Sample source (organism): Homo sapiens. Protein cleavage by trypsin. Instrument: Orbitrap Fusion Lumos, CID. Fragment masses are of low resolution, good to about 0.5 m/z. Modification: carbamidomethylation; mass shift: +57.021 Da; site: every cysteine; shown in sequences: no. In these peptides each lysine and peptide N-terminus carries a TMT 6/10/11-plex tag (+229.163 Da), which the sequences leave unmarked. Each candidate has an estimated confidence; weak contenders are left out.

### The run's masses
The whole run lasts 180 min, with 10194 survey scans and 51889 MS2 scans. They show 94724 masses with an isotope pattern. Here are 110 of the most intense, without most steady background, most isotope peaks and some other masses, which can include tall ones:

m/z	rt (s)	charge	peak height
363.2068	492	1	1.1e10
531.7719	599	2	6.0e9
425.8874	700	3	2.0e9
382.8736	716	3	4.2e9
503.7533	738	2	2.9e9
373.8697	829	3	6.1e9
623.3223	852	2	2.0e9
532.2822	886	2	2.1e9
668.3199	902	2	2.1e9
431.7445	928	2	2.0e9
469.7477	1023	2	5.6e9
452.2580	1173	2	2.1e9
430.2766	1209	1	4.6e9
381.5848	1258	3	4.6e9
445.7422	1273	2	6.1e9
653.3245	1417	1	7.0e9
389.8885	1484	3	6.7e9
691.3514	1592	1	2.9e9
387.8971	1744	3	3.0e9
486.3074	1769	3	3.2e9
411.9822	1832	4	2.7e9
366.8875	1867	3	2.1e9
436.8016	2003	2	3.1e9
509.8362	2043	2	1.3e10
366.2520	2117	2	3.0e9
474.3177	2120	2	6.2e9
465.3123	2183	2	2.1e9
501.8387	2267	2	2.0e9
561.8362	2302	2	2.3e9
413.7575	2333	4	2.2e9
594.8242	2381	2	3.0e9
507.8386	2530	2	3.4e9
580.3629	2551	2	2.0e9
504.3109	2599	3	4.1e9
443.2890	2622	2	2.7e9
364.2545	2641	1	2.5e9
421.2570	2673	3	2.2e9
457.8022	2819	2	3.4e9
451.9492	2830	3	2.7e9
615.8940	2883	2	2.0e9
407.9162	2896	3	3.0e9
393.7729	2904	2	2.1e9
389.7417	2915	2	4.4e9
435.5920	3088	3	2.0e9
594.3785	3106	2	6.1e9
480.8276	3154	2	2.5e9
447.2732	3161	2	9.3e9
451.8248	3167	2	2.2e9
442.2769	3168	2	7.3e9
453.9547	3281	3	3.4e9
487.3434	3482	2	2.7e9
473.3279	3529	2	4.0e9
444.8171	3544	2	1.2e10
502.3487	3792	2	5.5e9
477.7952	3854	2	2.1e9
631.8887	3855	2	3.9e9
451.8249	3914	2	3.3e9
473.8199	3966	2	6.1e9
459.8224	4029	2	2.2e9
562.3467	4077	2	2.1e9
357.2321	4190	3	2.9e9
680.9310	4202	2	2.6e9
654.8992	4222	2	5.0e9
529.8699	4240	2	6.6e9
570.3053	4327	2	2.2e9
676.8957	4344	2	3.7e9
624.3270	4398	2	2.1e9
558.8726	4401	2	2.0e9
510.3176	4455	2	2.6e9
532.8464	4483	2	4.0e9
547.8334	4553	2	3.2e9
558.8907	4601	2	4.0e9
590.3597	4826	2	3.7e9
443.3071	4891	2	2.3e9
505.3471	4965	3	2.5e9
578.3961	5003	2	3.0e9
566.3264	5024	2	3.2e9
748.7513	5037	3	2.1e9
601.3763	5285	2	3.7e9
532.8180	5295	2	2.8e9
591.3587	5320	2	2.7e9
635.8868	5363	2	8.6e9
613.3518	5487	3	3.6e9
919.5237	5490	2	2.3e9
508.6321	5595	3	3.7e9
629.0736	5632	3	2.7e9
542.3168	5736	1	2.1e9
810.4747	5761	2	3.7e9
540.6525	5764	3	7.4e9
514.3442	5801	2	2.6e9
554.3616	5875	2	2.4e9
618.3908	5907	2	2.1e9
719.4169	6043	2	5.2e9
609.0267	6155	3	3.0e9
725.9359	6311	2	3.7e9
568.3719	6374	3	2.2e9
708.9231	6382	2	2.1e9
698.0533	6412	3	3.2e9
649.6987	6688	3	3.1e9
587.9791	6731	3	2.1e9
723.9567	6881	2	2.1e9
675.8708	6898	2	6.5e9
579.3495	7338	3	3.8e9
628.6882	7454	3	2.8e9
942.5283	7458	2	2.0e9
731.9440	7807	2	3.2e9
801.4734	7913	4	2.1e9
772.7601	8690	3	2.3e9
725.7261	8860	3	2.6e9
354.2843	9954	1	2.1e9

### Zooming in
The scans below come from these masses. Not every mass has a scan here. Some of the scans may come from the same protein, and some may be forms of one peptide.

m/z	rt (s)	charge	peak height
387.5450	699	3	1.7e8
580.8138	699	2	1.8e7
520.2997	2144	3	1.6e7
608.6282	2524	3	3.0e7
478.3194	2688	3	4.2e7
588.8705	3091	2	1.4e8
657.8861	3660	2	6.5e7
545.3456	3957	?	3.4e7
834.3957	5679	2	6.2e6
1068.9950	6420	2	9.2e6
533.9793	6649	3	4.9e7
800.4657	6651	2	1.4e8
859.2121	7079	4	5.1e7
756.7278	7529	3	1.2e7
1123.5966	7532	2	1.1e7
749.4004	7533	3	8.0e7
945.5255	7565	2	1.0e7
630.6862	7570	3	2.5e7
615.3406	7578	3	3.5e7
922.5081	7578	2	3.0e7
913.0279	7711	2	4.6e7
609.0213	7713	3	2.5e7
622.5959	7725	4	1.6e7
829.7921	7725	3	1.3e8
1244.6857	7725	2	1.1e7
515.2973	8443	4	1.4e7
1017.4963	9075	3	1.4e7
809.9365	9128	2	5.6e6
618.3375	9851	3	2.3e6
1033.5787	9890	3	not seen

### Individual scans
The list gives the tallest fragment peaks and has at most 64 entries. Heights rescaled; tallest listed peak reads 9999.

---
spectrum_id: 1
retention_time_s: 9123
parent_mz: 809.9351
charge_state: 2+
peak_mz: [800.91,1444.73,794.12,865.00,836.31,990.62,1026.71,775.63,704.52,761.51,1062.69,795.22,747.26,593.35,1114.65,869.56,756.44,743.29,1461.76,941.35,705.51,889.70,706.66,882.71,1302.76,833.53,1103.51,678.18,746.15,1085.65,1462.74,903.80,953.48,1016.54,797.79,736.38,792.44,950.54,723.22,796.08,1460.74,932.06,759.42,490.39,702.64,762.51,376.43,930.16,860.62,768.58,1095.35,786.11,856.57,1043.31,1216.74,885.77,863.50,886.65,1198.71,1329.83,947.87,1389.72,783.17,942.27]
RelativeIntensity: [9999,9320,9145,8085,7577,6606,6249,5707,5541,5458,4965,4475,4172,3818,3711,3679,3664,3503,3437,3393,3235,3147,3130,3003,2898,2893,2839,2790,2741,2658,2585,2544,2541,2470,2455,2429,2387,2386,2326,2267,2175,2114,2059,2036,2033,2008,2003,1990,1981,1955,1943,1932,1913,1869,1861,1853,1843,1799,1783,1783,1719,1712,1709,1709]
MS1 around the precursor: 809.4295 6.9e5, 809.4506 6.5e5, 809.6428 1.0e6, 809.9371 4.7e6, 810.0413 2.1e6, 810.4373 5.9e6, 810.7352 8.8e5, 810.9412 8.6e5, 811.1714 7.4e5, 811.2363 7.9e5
First choice: SFEYLFSLIDR [99%]
Protein: Kinesin-like protein KIF15 (KIF15, Q9NS87)
Ion assignments: 593.35 (b3) | 756.44 (b4) | 800.91 (precursor-H2O++) | 863.50 (y7) | 869.56 (b5) | 1016.54 (b6) | 1026.71 (y8) | 1085.65 (b7-H2O) | 1103.51 (b7) | 1198.71 (b8-H2O) | 1216.74 (b8) | 1302.76 (y10) | 1329.83 (b9) | 1444.73 (b10)

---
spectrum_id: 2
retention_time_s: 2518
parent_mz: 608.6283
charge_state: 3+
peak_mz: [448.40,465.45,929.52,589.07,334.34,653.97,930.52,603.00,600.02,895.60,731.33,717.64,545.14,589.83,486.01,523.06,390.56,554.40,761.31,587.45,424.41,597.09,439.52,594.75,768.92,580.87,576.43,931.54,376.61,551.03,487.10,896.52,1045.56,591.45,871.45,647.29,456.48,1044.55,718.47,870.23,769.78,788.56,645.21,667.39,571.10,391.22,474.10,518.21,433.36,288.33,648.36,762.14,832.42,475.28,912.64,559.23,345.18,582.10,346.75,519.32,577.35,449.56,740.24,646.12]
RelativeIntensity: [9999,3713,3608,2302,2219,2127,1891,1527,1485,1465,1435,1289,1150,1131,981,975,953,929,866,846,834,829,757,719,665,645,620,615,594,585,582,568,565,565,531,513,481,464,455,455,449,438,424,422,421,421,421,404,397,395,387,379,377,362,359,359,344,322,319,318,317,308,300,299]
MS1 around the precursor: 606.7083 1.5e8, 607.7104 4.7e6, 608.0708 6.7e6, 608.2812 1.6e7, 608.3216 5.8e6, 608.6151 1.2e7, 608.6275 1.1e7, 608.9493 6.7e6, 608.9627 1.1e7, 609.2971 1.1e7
First choice: GHQDLDPDNEGELR [99%]
Protein: Zinc transporter ZIP10 (SLC39A10, Q9ULF5)
Ion assignments: 288.33 (y2) | 334.34 (b4++) | 424.41 (b2) | 448.40 (b6++) | 465.45 (y8++) | 523.06 (y9++) | 554.40 (b8++) | 717.64 (y6) | 718.47 (y6 iso1) | 768.92 (b12++) | 832.42 (y7) | 895.60 (b6) | 896.52 (b6 iso1) | 929.52 (y8) | 930.52 (y8 iso1) | 1044.55 (y9)

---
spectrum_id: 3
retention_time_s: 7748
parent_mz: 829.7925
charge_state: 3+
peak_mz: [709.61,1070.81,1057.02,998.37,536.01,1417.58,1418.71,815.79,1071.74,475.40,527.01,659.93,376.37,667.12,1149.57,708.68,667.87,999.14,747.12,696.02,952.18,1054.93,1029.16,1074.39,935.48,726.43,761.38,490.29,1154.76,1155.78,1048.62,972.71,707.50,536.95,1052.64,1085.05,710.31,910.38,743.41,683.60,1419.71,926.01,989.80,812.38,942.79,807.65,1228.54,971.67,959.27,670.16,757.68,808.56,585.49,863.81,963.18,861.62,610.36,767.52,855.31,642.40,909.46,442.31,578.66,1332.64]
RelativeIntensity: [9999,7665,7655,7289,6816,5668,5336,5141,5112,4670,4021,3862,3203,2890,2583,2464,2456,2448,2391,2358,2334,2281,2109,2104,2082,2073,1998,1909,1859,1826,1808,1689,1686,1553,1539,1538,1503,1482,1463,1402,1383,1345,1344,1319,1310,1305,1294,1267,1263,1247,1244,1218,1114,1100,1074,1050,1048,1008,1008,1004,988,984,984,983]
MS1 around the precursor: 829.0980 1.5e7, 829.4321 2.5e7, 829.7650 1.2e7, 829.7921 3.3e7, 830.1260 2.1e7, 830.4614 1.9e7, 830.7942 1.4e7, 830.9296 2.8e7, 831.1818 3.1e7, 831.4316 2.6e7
First choice: NFGAENPDPFVPVLNTAVK [99%]
Protein: HEAT repeat-containing protein 1 (HEATR1, Q9H583)
Ion assignments: 376.37 (y1) | 475.40 (y2) | 536.01 (y8++) | 585.49 (y9++) | 659.93 (b10++) | 707.50 (y11++) | 709.61 (b11++) | 743.41 (y5-H2O) | 761.38 (y5) | 807.65 (b13++) | 935.48 (y15++) | 971.67 (b16++) | 1052.64 (y8-H2O) | 1057.02 (b18++) | 1070.81 (y8) | 1071.74 (y8 iso1) | 1074.39 (b8) | 1417.58 (b11) | 1418.71 (b11 iso1)

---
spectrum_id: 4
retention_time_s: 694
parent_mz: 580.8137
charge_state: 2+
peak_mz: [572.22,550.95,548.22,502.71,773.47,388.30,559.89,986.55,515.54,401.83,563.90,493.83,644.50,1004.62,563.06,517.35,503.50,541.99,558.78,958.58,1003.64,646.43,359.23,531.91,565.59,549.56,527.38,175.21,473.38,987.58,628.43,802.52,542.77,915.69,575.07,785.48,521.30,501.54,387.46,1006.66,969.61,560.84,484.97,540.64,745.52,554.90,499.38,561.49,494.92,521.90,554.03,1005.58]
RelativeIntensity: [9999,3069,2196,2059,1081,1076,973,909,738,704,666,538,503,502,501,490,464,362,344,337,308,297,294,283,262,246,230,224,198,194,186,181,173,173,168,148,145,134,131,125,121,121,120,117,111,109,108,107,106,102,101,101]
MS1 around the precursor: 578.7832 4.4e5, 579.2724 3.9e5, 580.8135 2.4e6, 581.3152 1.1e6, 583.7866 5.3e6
First choice: EREEAAAR [99%]
Protein: Bromodomain adjacent to zinc finger domain protein 1A (BAZ1A, Q9NRL2)
Ion assignments: 175.21 (y1) | 359.23 (b1) | 388.30 (y4) | 401.83 (y7++) | 493.83 (b7++) | 515.54 (b2) | 517.35 (y5) | 572.22 (precursor-H2O++) | 644.50 (b3) | 646.43 (y6) | 773.47 (b4) | 958.58 (a7) | 986.55 (b7) | 987.58 (b7 iso1)

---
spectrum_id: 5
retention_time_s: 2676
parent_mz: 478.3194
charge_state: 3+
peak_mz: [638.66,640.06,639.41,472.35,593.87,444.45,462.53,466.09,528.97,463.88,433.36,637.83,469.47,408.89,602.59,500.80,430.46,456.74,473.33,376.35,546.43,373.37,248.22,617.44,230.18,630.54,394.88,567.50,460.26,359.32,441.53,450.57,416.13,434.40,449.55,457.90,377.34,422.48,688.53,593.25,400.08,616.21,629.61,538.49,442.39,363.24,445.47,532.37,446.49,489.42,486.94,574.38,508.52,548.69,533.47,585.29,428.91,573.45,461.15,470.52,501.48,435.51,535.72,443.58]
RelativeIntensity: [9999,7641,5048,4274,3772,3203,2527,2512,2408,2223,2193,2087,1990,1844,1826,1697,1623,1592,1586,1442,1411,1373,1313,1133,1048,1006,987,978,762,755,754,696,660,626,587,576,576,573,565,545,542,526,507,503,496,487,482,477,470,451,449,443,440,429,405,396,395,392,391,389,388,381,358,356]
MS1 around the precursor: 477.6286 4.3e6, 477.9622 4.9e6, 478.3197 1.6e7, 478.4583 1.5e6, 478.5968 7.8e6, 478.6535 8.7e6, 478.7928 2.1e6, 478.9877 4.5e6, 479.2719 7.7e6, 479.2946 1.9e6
First choice: KGTAALGK [99%]
Protein: DNA polymerase delta subunit 3 (POLD3, Q15054)
Ion assignments: 373.37 (b3++) | 376.35 (y1) | 408.89 (b4++) | 433.36 (y2) | 434.40 (y2 iso1) | 444.45 (b5++) | 472.35 (precursor-H2O+++) | 500.80 (b6++) | 546.43 (y3) | 617.44 (y4) | 688.53 (y5)

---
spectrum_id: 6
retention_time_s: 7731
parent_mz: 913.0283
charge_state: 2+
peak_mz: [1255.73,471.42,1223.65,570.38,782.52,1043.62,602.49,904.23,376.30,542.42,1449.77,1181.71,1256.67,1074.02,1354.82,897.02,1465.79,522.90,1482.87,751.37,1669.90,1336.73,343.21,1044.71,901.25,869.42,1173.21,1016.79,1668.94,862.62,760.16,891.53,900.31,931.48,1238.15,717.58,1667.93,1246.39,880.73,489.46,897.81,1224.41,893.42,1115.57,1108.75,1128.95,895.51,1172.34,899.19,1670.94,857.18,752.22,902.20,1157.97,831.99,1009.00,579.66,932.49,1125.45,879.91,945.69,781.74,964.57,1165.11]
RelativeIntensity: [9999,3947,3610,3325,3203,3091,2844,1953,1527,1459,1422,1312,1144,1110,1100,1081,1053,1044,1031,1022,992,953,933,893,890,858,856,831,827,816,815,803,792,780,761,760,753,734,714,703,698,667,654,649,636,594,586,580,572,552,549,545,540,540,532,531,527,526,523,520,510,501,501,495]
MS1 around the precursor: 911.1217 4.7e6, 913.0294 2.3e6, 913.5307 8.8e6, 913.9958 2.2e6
First choice: IQVPDYYDIIK [99%]
Protein: Bromodomain adjacent to zinc finger domain protein 1A (BAZ1A, Q9NRL2)
Ion assignments: 343.21 (b1) | 376.30 (y1) | 471.42 (b2 or y2-H2O) | 489.46 (y2) | 542.42 (a3) | 570.38 (b3) | 602.49 (y3) | 717.58 (y4) | 782.52 (b5) | 862.62 (y5-H2O) | 904.23 (precursor-H2O++) | 945.69 (b6) | 1043.62 (y6) | 1044.71 (y6 iso1) | 1108.75 (b7) | 1223.65 (b8) | 1255.73 (y8) | 1256.67 (y8 iso1) | 1336.73 (b9) | 1354.82 (y9) | 1449.77 (b10) | 1465.79 (y10-NH3) | 1482.87 (y10)

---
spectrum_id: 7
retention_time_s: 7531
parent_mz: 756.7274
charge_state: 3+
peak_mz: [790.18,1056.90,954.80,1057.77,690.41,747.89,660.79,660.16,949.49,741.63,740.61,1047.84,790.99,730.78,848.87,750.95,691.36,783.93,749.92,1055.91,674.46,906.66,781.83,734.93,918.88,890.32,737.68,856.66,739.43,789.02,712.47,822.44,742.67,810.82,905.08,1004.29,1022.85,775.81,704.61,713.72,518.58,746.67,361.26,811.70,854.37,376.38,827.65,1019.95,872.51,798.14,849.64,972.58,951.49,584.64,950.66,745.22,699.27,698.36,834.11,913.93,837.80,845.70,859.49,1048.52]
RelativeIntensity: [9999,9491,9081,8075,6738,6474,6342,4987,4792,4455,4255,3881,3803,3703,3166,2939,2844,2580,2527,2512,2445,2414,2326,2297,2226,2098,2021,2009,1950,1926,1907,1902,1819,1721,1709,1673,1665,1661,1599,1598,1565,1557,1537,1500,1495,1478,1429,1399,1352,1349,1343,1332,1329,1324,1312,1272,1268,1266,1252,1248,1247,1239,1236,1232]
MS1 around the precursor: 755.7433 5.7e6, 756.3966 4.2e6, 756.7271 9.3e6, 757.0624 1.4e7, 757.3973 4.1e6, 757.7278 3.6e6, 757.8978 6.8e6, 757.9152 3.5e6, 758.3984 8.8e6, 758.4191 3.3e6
First choice: MVIPALIQSDSGDSIEVSR with a sodium ion in place of a proton (+21.982 Da) (unlocalised) [35%] / anything else [65%]
Protein: HEAT repeat-containing protein 1 (HEATR1, Q9H583), if the peptide is right
Ion assignments: 361.26 (y3 or b1) | 690.41 (y6) | 691.36 (y6 iso1) | 741.63 (b5) | 742.67 (b5 iso1) | 750.95 (precursor-H2O+++) | 790.18 (b13++) | 848.87 (y16++) | 905.08 (y17++) | 954.80 (y18++ or b16++) | 1004.29 (b17++) | 1047.84 (b18++)

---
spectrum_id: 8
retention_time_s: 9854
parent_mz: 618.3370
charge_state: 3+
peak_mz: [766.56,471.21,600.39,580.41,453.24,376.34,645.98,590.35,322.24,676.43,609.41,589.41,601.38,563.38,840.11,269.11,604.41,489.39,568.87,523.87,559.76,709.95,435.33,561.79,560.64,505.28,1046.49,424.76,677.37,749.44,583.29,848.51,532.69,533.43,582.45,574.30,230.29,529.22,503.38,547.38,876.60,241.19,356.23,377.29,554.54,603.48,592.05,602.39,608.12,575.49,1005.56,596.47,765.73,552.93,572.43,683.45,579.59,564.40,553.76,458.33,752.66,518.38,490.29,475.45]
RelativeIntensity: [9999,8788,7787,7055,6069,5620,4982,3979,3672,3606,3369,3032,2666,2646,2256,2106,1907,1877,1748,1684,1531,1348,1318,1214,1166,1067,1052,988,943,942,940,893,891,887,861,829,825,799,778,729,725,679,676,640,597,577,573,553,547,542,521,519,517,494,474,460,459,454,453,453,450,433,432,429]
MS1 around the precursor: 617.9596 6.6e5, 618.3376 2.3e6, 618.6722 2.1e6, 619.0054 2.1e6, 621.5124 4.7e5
First choice: GEADFVESLLQLFR [90%]
Protein: Dedicator of cytokinesis protein 1 (DOCK1, Q14185)
Ion assignments: 322.24 (y2) | 435.33 (y3) | 489.39 (b7++) | 503.38 (y8++) | 523.87 (b8-H2O++) | 532.69 (b8++) | 552.93 (y9++) | 563.38 (y4) | 564.40 (y4 iso1) | 574.30 (a4) | 580.41 (b9-H2O++) | 589.41 (b9++) | 645.98 (b10++) | 676.43 (y5) | 677.37 (y5 iso1) | 709.95 (b11++) | 749.44 (b5) | 766.56 (b12++) | 840.11 (b13++) | 848.51 (b6) | 876.60 (y7) | 1005.56 (y8) | 1046.49 (b8-H2O)

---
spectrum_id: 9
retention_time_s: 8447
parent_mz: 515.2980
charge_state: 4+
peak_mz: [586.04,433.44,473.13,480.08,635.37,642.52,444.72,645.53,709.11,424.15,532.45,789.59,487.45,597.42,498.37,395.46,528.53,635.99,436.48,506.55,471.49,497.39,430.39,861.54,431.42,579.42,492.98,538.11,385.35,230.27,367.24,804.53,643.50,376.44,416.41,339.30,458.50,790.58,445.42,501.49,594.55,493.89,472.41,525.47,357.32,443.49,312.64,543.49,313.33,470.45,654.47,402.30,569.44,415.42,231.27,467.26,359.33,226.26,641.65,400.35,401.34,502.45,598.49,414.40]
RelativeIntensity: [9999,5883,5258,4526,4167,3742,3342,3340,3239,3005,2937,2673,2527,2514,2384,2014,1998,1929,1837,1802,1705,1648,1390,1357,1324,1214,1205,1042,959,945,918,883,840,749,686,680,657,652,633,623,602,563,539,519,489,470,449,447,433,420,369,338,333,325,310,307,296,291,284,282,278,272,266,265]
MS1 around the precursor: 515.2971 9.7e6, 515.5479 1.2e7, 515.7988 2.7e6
First choice: IISVFVDALPHVPEHR [98%]
Protein: HEAT repeat-containing protein 1 (HEATR1, Q9H583)
Ion assignments: 395.46 (b5++) | 424.15 (y11+++ or y3-NH3) | 436.48 (y7++) | 473.13 (y12+++) | 492.98 (y8++) | 528.53 (y9++) | 538.11 (b8++ or y4) | 543.49 (b3) | 586.04 (y10++) | 594.55 (b9++) | 635.37 (y11++) | 642.52 (b4) | 643.50 (b4 iso1) | 709.11 (y12++) | 789.59 (b5) | 790.58 (b5 iso1)

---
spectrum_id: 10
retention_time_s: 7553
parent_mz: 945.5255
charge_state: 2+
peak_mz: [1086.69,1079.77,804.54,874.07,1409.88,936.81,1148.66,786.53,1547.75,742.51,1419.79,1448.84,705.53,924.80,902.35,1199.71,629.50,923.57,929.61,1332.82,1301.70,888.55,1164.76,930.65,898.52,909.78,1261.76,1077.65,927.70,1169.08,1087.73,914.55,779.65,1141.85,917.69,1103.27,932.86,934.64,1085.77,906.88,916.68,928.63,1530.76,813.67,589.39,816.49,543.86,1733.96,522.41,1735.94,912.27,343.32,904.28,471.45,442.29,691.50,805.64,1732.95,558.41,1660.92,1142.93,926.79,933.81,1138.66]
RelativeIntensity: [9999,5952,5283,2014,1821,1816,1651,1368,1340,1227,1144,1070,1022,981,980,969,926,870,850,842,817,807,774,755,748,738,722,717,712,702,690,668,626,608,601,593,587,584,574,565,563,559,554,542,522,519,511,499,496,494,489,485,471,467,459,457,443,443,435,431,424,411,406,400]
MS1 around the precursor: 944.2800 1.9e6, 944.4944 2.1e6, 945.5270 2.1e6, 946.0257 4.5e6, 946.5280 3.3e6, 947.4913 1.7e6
First choice: IQSAIACTNIFPLGR [99%]
Protein: Bromodomain adjacent to zinc finger domain protein 1A (BAZ1A, Q9NRL2)
Ion assignments: 343.32 (b1) | 442.29 (y4) | 471.45 (b2) | 558.41 (b3) | 589.39 (y5) | 629.50 (b4) | 742.51 (b5) | 813.67 (b6) | 816.49 (y7) | 917.69 (y8) | 936.81 (precursor-H2O++) | 1077.65 (y9) | 1148.66 (y10) | 1261.76 (y11) | 1301.70 (b10) | 1332.82 (y12) | 1419.79 (y13) | 1448.84 (b11) | 1530.76 (y14-NH3) | 1547.75 (y14)

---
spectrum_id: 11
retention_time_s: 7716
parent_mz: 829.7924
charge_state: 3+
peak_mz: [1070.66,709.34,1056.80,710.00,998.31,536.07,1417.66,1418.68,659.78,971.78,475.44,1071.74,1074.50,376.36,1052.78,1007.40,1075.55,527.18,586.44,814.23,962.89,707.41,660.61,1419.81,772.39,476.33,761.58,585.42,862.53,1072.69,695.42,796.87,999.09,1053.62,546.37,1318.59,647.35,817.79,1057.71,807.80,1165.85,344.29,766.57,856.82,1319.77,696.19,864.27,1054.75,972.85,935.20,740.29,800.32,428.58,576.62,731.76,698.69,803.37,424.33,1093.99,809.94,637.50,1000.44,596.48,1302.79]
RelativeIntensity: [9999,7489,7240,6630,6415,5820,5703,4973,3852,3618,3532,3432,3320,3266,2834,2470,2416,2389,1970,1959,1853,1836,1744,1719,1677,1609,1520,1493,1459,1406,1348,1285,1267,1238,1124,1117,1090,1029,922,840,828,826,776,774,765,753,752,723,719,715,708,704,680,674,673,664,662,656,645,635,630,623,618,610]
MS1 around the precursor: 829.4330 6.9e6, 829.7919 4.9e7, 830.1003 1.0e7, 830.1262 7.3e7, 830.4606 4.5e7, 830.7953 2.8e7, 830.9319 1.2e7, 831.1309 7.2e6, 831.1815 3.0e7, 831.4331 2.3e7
Same precursor as scan 3. Recurring here: scan 3's y1, y2, y5, y8, y8++, y9++, y11++ and y15++.
First choice: NFGAENPDPFVPVLNTAVK [99%]
Protein: HEAT repeat-containing protein 1 (HEATR1, Q9H583)
Ion assignments: 344.29 (b1) | 376.36 (y1) | 475.44 (y2) | 536.07 (y8++) | 546.37 (y3) | 585.42 (y9++) | 586.44 (b9++) | 647.35 (y4) | 659.78 (b10++) | 707.41 (y11++) | 709.34 (b11++) | 761.58 (y5) | 807.80 (b13++) | 935.20 (y15++) | 971.78 (b16++) | 1007.40 (b17++) | 1056.80 (b18++) | 1070.66 (y8) | 1071.74 (y8 iso1) | 1074.50 (b8) | 1075.55 (b8 iso1) | 1318.59 (b10) | 1319.77 (b10 iso1) | 1417.66 (b11) | 1418.68 (b11 iso1)

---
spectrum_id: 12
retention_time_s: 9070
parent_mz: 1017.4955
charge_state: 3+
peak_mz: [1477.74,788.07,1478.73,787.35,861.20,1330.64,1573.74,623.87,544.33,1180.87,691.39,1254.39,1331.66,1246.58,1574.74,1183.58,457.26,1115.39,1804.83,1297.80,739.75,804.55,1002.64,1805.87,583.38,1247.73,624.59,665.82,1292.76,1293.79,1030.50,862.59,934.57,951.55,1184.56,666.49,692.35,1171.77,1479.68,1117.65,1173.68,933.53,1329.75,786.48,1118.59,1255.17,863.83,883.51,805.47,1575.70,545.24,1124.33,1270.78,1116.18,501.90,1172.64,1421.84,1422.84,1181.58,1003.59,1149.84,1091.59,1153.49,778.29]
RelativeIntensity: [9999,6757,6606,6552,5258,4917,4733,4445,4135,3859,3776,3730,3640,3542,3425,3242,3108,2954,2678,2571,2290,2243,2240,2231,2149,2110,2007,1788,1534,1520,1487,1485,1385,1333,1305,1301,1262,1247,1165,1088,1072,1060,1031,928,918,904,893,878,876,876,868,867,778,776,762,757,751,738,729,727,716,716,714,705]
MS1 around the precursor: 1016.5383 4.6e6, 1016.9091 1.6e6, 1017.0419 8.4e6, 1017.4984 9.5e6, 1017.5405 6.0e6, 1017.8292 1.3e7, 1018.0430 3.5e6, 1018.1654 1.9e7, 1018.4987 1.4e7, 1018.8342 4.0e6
First choice: IAEQDFSYFFPDDPPTFIFSPANR [99%]
Protein: Bromodomain adjacent to zinc finger domain protein 1A (BAZ1A, Q9NRL2)
Ion assignments: 457.26 (y4) | 544.33 (y5) | 545.24 (y5 iso1) | 623.87 (y11++) | 665.82 (b9++) | 691.39 (y6) | 692.35 (y6 iso1) | 778.29 (y14-H2O++) | 786.48 (b5 or y7-H2O) | 787.35 (y14++) | 804.55 (y7) | 805.47 (y7 iso1) | 861.20 (y15++) | 933.53 (b6) | 934.57 (y16++) | 951.55 (y8) | 1124.33 (b17++ or y19-H2O++) | 1171.77 (b18-H2O++) | 1180.87 (b18++) | 1181.58 (y20-H2O++) | 1183.58 (b8) | 1184.56 (b8 iso1) | 1246.58 (y11) | 1247.73 (y11 iso1) | 1254.39 (b19++ or y21++) | 1297.80 (b20++) | 1330.64 (b9) | 1331.66 (b9 iso1) | 1477.74 (b10) | 1478.73 (b10 iso1) | 1573.74 (y14) | 1804.83 (b13) | 1805.87 (b13 iso1)

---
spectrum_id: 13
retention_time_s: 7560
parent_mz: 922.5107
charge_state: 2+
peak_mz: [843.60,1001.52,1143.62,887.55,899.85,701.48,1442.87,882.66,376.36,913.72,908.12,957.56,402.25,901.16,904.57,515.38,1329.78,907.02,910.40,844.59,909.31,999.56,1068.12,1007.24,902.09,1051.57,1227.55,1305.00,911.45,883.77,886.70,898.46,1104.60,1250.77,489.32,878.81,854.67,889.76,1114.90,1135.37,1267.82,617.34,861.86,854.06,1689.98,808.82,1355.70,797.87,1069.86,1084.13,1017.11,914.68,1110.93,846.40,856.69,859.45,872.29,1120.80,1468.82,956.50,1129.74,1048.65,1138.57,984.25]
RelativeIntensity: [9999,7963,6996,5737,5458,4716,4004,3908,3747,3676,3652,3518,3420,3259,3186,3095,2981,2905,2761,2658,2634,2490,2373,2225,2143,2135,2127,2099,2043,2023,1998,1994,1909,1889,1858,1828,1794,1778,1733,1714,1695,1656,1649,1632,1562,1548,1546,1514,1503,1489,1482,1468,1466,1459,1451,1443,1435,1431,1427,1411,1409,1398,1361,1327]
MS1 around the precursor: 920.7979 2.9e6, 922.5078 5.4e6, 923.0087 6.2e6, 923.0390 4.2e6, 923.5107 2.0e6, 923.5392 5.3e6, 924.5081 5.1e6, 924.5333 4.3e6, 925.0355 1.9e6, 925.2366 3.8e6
First choice: GDIWWNPEQLK [99%]
Protein: HEAT repeat-containing protein 1 (HEATR1, Q9H583)
Ion assignments: 376.36 (y1) | 402.25 (b2) | 489.32 (y2) | 515.38 (b3) | 617.34 (y3) | 701.48 (b4) | 843.60 (y5) | 844.59 (y5 iso1) | 887.55 (b5) | 913.72 (precursor-H2O++) | 957.56 (y6) | 1001.52 (b6) | 1143.62 (y7) | 1227.55 (b8) | 1329.78 (y8) | 1355.70 (b9) | 1442.87 (y9) | 1468.82 (b10)

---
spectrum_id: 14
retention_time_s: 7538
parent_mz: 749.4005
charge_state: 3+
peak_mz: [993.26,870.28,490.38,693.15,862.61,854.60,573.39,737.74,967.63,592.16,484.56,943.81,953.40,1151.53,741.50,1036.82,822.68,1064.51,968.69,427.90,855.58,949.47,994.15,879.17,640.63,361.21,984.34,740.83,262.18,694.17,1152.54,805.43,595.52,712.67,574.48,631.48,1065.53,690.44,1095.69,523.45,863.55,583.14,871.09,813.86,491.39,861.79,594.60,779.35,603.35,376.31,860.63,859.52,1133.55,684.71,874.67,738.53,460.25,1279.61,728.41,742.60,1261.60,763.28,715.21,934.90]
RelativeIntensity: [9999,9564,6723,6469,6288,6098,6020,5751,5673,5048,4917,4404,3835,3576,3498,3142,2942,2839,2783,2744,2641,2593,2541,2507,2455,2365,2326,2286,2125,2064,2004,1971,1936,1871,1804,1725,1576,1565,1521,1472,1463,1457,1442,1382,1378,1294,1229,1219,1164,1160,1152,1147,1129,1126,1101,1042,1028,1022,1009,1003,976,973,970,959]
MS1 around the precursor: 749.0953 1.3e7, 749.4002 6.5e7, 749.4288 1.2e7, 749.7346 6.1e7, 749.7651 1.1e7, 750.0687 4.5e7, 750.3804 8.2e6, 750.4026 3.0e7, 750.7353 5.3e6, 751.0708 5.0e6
First choice: MVIPALIQSDSGDSIEVSR [99%]
Protein: HEAT repeat-containing protein 1 (HEATR1, Q9H583)
Ion assignments: 262.18 (y2) | 361.21 (y3 or b1) | 460.25 (b2) | 484.56 (b7++) | 490.38 (y4) | 491.39 (y4 iso1) | 573.39 (b3) | 574.48 (b3 iso1) | 592.16 (b9++) | 603.35 (y5) | 631.48 (y12-H2O++) | 640.63 (y12++ or b10-H2O++) | 690.44 (y6) | 693.15 (b11++) | 712.67 (b12-H2O++) | 741.50 (b5) | 742.60 (b5 iso1) | 805.43 (y7) | 822.68 (b14++) | 854.60 (b6) | 855.58 (b6 iso1) | 862.61 (y8) | 863.55 (y8 iso1) | 870.28 (b15-H2O++) | 879.17 (b15++) | 943.81 (y18++ or b16++) | 949.47 (y9) | 967.63 (b7) | 968.69 (b7 iso1) | 993.26 (b17++) | 1036.82 (b18++) | 1064.51 (y10) | 1065.53 (y10 iso1) | 1095.69 (b8) | 1133.55 (y11-H2O) | 1151.53 (y11) | 1152.54 (y11 iso1) | 1261.60 (y12-H2O) | 1279.61 (y12)

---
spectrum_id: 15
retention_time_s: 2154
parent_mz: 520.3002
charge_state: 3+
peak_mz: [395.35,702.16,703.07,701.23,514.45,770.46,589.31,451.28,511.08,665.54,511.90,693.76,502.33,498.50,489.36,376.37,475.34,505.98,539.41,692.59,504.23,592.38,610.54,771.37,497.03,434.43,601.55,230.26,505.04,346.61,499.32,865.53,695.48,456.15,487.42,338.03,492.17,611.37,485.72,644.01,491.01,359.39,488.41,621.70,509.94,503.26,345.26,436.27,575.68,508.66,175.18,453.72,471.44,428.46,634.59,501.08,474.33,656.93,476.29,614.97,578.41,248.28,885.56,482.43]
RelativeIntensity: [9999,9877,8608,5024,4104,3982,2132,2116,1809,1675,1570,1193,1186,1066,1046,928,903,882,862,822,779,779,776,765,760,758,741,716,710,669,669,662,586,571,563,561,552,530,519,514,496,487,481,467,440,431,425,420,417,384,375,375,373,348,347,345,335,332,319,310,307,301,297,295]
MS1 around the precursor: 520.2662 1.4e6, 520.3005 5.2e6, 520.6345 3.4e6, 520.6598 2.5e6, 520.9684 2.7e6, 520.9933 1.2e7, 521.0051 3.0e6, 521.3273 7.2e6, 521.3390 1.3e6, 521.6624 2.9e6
First choice: SKDCAYK [99%]
Protein: Dimethyladenosine transferase 2, mitochondrial (TFB2M, Q9H5Q4)
Ion assignments: 376.37 (y1) | 395.35 (b3++) | 475.34 (b4++) | 511.08 (b5++) | 514.45 (precursor-H2O+++) | 539.41 (y2) | 610.54 (y3) | 770.46 (y4) | 771.37 (y4 iso1) | 885.56 (y5)

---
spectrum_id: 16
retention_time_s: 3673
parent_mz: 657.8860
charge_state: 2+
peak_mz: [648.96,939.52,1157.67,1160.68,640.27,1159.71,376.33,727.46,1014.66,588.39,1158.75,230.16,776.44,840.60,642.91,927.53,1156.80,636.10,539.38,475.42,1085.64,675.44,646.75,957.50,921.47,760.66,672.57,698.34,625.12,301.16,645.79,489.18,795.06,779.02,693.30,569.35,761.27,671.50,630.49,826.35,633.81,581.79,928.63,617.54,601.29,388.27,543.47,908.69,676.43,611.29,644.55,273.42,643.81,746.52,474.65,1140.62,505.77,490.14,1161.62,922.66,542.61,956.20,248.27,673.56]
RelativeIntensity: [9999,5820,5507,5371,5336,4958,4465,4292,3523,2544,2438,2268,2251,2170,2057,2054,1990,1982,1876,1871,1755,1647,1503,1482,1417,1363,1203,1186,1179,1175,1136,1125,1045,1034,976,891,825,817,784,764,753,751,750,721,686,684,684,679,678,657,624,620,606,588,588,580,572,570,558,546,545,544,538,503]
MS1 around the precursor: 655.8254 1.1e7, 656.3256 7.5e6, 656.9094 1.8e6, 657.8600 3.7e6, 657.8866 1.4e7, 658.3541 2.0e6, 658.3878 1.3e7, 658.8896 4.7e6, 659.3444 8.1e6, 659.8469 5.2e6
First choice: ASSLSTYK [99%]
Protein: Bromodomain adjacent to zinc finger domain protein 1A (BAZ1A, Q9NRL2)
Ion assignments: 301.16 (b1) | 376.33 (y1) | 388.27 (b2) | 475.42 (b3) | 539.38 (y2) | 588.39 (b4) | 640.27 (y3) | 648.96 (precursor-H2O++) | 675.44 (b5) | 676.43 (b5 iso1) | 727.46 (y4) | 776.44 (b6) | 840.60 (y5) | 921.47 (b7-H2O) | 922.66 (b7-H2O iso1) | 927.53 (y6) | 928.63 (y6 iso1) | 939.52 (b7) | 1014.66 (y7)

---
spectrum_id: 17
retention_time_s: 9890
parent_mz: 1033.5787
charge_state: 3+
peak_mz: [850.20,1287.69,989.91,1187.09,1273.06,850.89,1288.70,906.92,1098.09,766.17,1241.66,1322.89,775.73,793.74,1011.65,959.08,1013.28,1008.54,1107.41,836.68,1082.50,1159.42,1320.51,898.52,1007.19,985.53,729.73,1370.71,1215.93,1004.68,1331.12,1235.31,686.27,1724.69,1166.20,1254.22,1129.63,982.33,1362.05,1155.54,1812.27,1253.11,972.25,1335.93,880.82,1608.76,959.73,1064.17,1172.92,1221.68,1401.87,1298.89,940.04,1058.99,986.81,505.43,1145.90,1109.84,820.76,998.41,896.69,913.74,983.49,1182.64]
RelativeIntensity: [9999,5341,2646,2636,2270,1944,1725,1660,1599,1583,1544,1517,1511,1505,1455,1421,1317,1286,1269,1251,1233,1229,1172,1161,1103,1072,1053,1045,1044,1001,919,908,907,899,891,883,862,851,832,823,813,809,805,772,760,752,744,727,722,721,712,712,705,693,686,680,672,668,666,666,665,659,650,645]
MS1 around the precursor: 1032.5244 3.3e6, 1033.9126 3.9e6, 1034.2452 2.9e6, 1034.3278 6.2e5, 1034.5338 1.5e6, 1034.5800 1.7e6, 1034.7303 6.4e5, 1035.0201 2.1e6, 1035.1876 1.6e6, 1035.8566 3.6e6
First choice: VLQGVN(deam)GEMVLSQLLPMAEQLLEK [70%] / anything else [30%]
Protein: HEAT repeat-containing protein 1 (HEATR1, Q9H583), if the peptide is right
Ion assignments: 505.43 (y2) | 729.73 (b12++) | 793.74 (b13++) | 850.20 (b14++) | 898.52 (b7) | 906.92 (b15++) | 1011.65 (b17-H2O++) | 1129.63 (y18++) | 1187.09 (y19++) | 1241.66 (b21++) | 1287.69 (y9) | 1288.70 (y9 iso1) | 1362.05 (b23++) | 1370.71 (b11)

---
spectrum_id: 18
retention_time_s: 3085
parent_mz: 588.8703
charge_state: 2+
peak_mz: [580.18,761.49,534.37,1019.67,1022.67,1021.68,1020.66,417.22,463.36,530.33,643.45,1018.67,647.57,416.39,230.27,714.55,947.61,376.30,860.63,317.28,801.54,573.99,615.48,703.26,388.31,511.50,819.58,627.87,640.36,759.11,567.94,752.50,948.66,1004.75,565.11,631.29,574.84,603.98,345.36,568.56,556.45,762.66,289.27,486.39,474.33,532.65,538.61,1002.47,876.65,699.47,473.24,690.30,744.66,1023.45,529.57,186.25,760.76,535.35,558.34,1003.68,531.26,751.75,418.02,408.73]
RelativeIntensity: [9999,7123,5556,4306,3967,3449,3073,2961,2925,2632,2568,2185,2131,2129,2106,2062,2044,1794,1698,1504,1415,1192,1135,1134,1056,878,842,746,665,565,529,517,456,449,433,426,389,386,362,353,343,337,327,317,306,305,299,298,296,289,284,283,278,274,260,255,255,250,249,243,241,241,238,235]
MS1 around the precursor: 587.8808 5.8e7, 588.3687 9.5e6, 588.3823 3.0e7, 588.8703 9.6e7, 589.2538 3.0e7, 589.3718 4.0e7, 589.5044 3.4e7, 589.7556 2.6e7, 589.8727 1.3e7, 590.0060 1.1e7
First choice: SVNIASK [99%]
Protein: Bromodomain adjacent to zinc finger domain protein 1A (BAZ1A, Q9NRL2)
Ion assignments: 289.27 (a1) | 317.28 (b1) | 376.30 (y1) | 388.31 (a2) | 416.39 (b2) | 463.36 (y2) | 530.33 (b3) | 531.26 (b3 iso1) | 534.37 (y3) | 535.35 (y3 iso1) | 580.18 (precursor-H2O++) | 615.48 (a4) | 643.45 (b4) | 647.57 (y4) | 714.55 (b5) | 761.49 (y5) | 762.66 (y5 iso1) | 801.54 (b6) | 860.63 (y6)

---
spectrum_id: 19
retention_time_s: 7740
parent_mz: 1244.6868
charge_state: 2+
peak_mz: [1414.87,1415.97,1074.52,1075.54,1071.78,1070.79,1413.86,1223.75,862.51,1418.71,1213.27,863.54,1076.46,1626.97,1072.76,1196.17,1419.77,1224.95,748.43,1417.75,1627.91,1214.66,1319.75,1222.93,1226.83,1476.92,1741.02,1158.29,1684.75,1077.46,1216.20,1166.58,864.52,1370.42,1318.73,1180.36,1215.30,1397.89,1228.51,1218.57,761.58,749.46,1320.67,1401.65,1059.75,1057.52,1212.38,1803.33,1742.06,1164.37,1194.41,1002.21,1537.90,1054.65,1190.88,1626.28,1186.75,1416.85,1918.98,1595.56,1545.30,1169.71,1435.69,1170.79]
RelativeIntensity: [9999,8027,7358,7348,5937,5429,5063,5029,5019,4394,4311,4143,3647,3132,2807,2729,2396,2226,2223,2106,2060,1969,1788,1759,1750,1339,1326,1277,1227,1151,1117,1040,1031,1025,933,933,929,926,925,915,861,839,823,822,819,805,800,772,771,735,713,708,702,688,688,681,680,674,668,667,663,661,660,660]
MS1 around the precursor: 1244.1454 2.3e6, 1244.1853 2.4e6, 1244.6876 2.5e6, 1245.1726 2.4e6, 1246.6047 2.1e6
First choice: NFGAENPDPFVPVLNTAVK isolated at M+1 [80%] / anything else [20%]
Protein: HEAT repeat-containing protein 1 (HEATR1, Q9H583), if the peptide is right
Ion assignments: 748.43 (b5) | 749.46 (b5 iso1) | 761.58 (y5) | 862.51 (b6) | 1057.52 (b8-NH3) | 1070.79 (y8) | 1074.52 (b8) | 1169.71 (y9) | 1318.73 (b10) | 1413.86 (y11) | 1417.75 (b11)

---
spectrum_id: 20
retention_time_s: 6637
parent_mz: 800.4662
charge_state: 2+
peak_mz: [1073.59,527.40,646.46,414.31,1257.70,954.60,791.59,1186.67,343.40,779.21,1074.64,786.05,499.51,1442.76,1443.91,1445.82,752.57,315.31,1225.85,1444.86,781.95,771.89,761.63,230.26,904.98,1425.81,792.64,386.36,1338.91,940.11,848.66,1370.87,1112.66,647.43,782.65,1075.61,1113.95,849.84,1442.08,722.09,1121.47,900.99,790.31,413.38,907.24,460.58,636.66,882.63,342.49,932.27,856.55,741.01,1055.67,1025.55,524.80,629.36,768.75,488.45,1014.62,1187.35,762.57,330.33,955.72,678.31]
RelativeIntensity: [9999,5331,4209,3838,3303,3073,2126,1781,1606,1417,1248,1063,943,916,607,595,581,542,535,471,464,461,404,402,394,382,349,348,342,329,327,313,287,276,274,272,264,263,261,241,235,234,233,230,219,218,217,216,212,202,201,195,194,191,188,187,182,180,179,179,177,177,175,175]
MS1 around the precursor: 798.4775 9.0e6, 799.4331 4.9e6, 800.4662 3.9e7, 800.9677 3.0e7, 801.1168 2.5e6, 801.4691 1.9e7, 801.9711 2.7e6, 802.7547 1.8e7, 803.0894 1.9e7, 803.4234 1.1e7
First choice: LALPQSDASLLSR [99%]
Protein: HEAT repeat-containing protein 1 (HEATR1, Q9H583)
Ion assignments: 315.31 (a1) | 343.40 (b1) | 386.36 (a2) | 414.31 (b2) | 488.45 (y4) | 499.51 (a3) | 527.40 (b3) | 646.46 (y6) | 647.43 (y6 iso1) | 752.57 (b5) | 791.59 (precursor-H2O++) | 954.60 (b7) | 955.72 (b7 iso1) | 1025.55 (b8) | 1073.59 (y10) | 1074.64 (y10 iso1) | 1112.66 (b9) | 1186.67 (y11) | 1225.85 (b10) | 1257.70 (y12) | 1338.91 (b11) | 1425.81 (b12)

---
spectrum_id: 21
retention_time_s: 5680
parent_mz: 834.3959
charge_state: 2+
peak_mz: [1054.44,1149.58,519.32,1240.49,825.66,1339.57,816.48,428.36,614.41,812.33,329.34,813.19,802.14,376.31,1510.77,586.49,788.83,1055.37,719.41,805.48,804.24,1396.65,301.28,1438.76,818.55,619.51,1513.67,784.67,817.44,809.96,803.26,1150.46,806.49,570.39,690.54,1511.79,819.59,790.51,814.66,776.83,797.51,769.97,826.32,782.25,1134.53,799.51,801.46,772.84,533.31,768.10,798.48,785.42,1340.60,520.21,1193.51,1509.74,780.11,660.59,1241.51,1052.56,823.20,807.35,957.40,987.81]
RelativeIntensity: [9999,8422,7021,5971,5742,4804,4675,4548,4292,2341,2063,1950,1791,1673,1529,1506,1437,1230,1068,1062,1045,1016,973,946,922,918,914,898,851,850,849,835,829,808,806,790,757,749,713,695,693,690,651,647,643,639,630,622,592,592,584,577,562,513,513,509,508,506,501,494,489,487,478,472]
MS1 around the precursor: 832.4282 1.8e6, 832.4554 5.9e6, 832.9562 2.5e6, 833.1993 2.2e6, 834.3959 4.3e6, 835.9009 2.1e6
First choice: VVWPCYDSCPR [99%]
Protein: Myotubularin-related protein 5 (SBF1, O95248)
Ion assignments: 301.28 (a1) | 329.34 (b1) | 428.36 (b2) | 519.32 (y4) | 520.21 (y4 iso1) | 586.49 (a3) | 614.41 (b3) | 825.66 (precursor-H2O++) | 957.40 (y7) | 1054.44 (y8) | 1055.37 (y8 iso1) | 1149.58 (b7) | 1150.46 (b7 iso1) | 1240.49 (y9) | 1241.51 (y9 iso1) | 1339.57 (y10) | 1340.60 (y10 iso1) | 1396.65 (b9)

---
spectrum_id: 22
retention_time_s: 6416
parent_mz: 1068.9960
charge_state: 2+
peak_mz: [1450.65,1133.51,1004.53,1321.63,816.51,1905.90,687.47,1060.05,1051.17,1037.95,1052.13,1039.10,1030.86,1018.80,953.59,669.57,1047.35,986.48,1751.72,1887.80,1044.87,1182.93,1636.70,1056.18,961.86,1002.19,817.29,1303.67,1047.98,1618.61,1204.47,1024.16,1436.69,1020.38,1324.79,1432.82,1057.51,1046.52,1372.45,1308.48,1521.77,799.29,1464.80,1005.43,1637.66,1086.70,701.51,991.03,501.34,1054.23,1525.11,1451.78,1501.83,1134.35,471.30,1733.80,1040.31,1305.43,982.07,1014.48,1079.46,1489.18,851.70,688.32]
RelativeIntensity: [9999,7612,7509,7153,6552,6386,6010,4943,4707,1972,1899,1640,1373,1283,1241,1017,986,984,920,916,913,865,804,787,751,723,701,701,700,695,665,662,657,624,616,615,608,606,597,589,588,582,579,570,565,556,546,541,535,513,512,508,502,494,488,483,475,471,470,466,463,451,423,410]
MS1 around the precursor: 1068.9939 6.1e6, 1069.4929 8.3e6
First choice: RDAEDAMDAMDGAVLDGR [99%]
Protein: Serine/arginine-rich splicing factor 2 (SRSF2, Q01130)
Ion assignments: 501.34 (b2) | 687.47 (y7) | 688.32 (y7 iso1) | 701.51 (b4) | 799.29 (b5-NH3) | 816.51 (b5) | 953.59 (b16++) | 986.48 (y10-H2O) | 1004.53 (y10) | 1005.43 (y10 iso1) | 1060.05 (precursor-H2O++) | 1133.51 (b8) | 1134.35 (b8 iso1) | 1204.47 (b9) | 1303.67 (y13-H2O) | 1321.63 (y13) | 1436.69 (y14) | 1450.65 (b11) | 1451.78 (b11 iso1) | 1636.70 (y16) | 1637.66 (y16 iso1) | 1733.80 (y17-H2O) | 1751.72 (y17) | 1887.80 (b16-H2O) | 1905.90 (b16)

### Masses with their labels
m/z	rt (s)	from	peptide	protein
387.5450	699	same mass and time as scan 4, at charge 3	EREEAAAR	BAZ1A
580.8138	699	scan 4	EREEAAAR	BAZ1A
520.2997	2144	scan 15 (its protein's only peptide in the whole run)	SKDCAYK	TFB2M (rests on one peptide)
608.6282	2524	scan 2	GHQDLDPDNEGELR	SLC39A10
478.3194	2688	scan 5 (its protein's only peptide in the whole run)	KGTAALGK	POLD3 (rests on one peptide)
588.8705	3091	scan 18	SVNIASK	BAZ1A
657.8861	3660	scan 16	ASSLSTYK	BAZ1A
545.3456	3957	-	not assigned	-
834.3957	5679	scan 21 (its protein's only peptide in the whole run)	VVWPCYDSCPR	SBF1 (rests on one peptide)
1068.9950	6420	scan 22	RDAEDAMDAMDGAVLDGR	SRSF2
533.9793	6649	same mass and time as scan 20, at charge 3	LALPQSDASLLSR	HEATR1
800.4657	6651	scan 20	LALPQSDASLLSR	HEATR1
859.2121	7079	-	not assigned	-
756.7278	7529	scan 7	MVIPALIQSDSGDSIEVSR plus a sodium ion in place of a proton (+21.982 Da), site not determined (only a guess)	HEATR1, if the peptide is right
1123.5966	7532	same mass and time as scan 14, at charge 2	MVIPALIQSDSGDSIEVSR	HEATR1
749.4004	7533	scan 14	MVIPALIQSDSGDSIEVSR	HEATR1
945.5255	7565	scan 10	IQSAIACTNIFPLGR	BAZ1A
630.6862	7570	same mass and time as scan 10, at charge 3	IQSAIACTNIFPLGR	BAZ1A
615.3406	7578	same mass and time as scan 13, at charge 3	GDIWWNPEQLK	HEATR1
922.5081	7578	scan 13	GDIWWNPEQLK	HEATR1
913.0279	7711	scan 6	IQVPDYYDIIK	BAZ1A
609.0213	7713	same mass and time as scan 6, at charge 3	IQVPDYYDIIK	BAZ1A
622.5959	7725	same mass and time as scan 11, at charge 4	NFGAENPDPFVPVLNTAVK	HEATR1
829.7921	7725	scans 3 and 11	NFGAENPDPFVPVLNTAVK	HEATR1
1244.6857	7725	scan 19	NFGAENPDPFVPVLNTAVK isolated at M+1 (uncertain)	HEATR1, if the peptide is right
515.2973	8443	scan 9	IISVFVDALPHVPEHR	HEATR1
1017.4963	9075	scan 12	IAEQDFSYFFPDDPPTFIFSPANR	BAZ1A
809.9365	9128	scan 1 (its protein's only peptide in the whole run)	SFEYLFSLIDR	KIF15 (rests on one peptide)
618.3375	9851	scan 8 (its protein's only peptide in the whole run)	GEADFVESLLQLFR	DOCK1 (rests on one peptide)
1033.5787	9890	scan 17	VLQGVN(deam)GEMVLSQLLPMAEQLLEK (uncertain)	HEATR1, if the peptide is right

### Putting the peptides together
- Scans 3, 9, 11, 13, 14 and 20: 5 peptides of HEAT repeat-containing protein 1 (HEATR1, Q9H583). These scans cover residues 11-23, 809-819, 1352-1370, 1379-1394 and 1680-1698 of its 2144 residues. Scans 7, 17 and 19 may belong here too.
- Scans 4, 6, 10, 12, 16 and 18: 6 peptides of Bromodomain adjacent to zinc finger domain protein 1A (BAZ1A, Q9NRL2). These scans cover residues 243-274, 659-666, 793-807, 1390-1396 and 1461-1471 of its 1556 residues.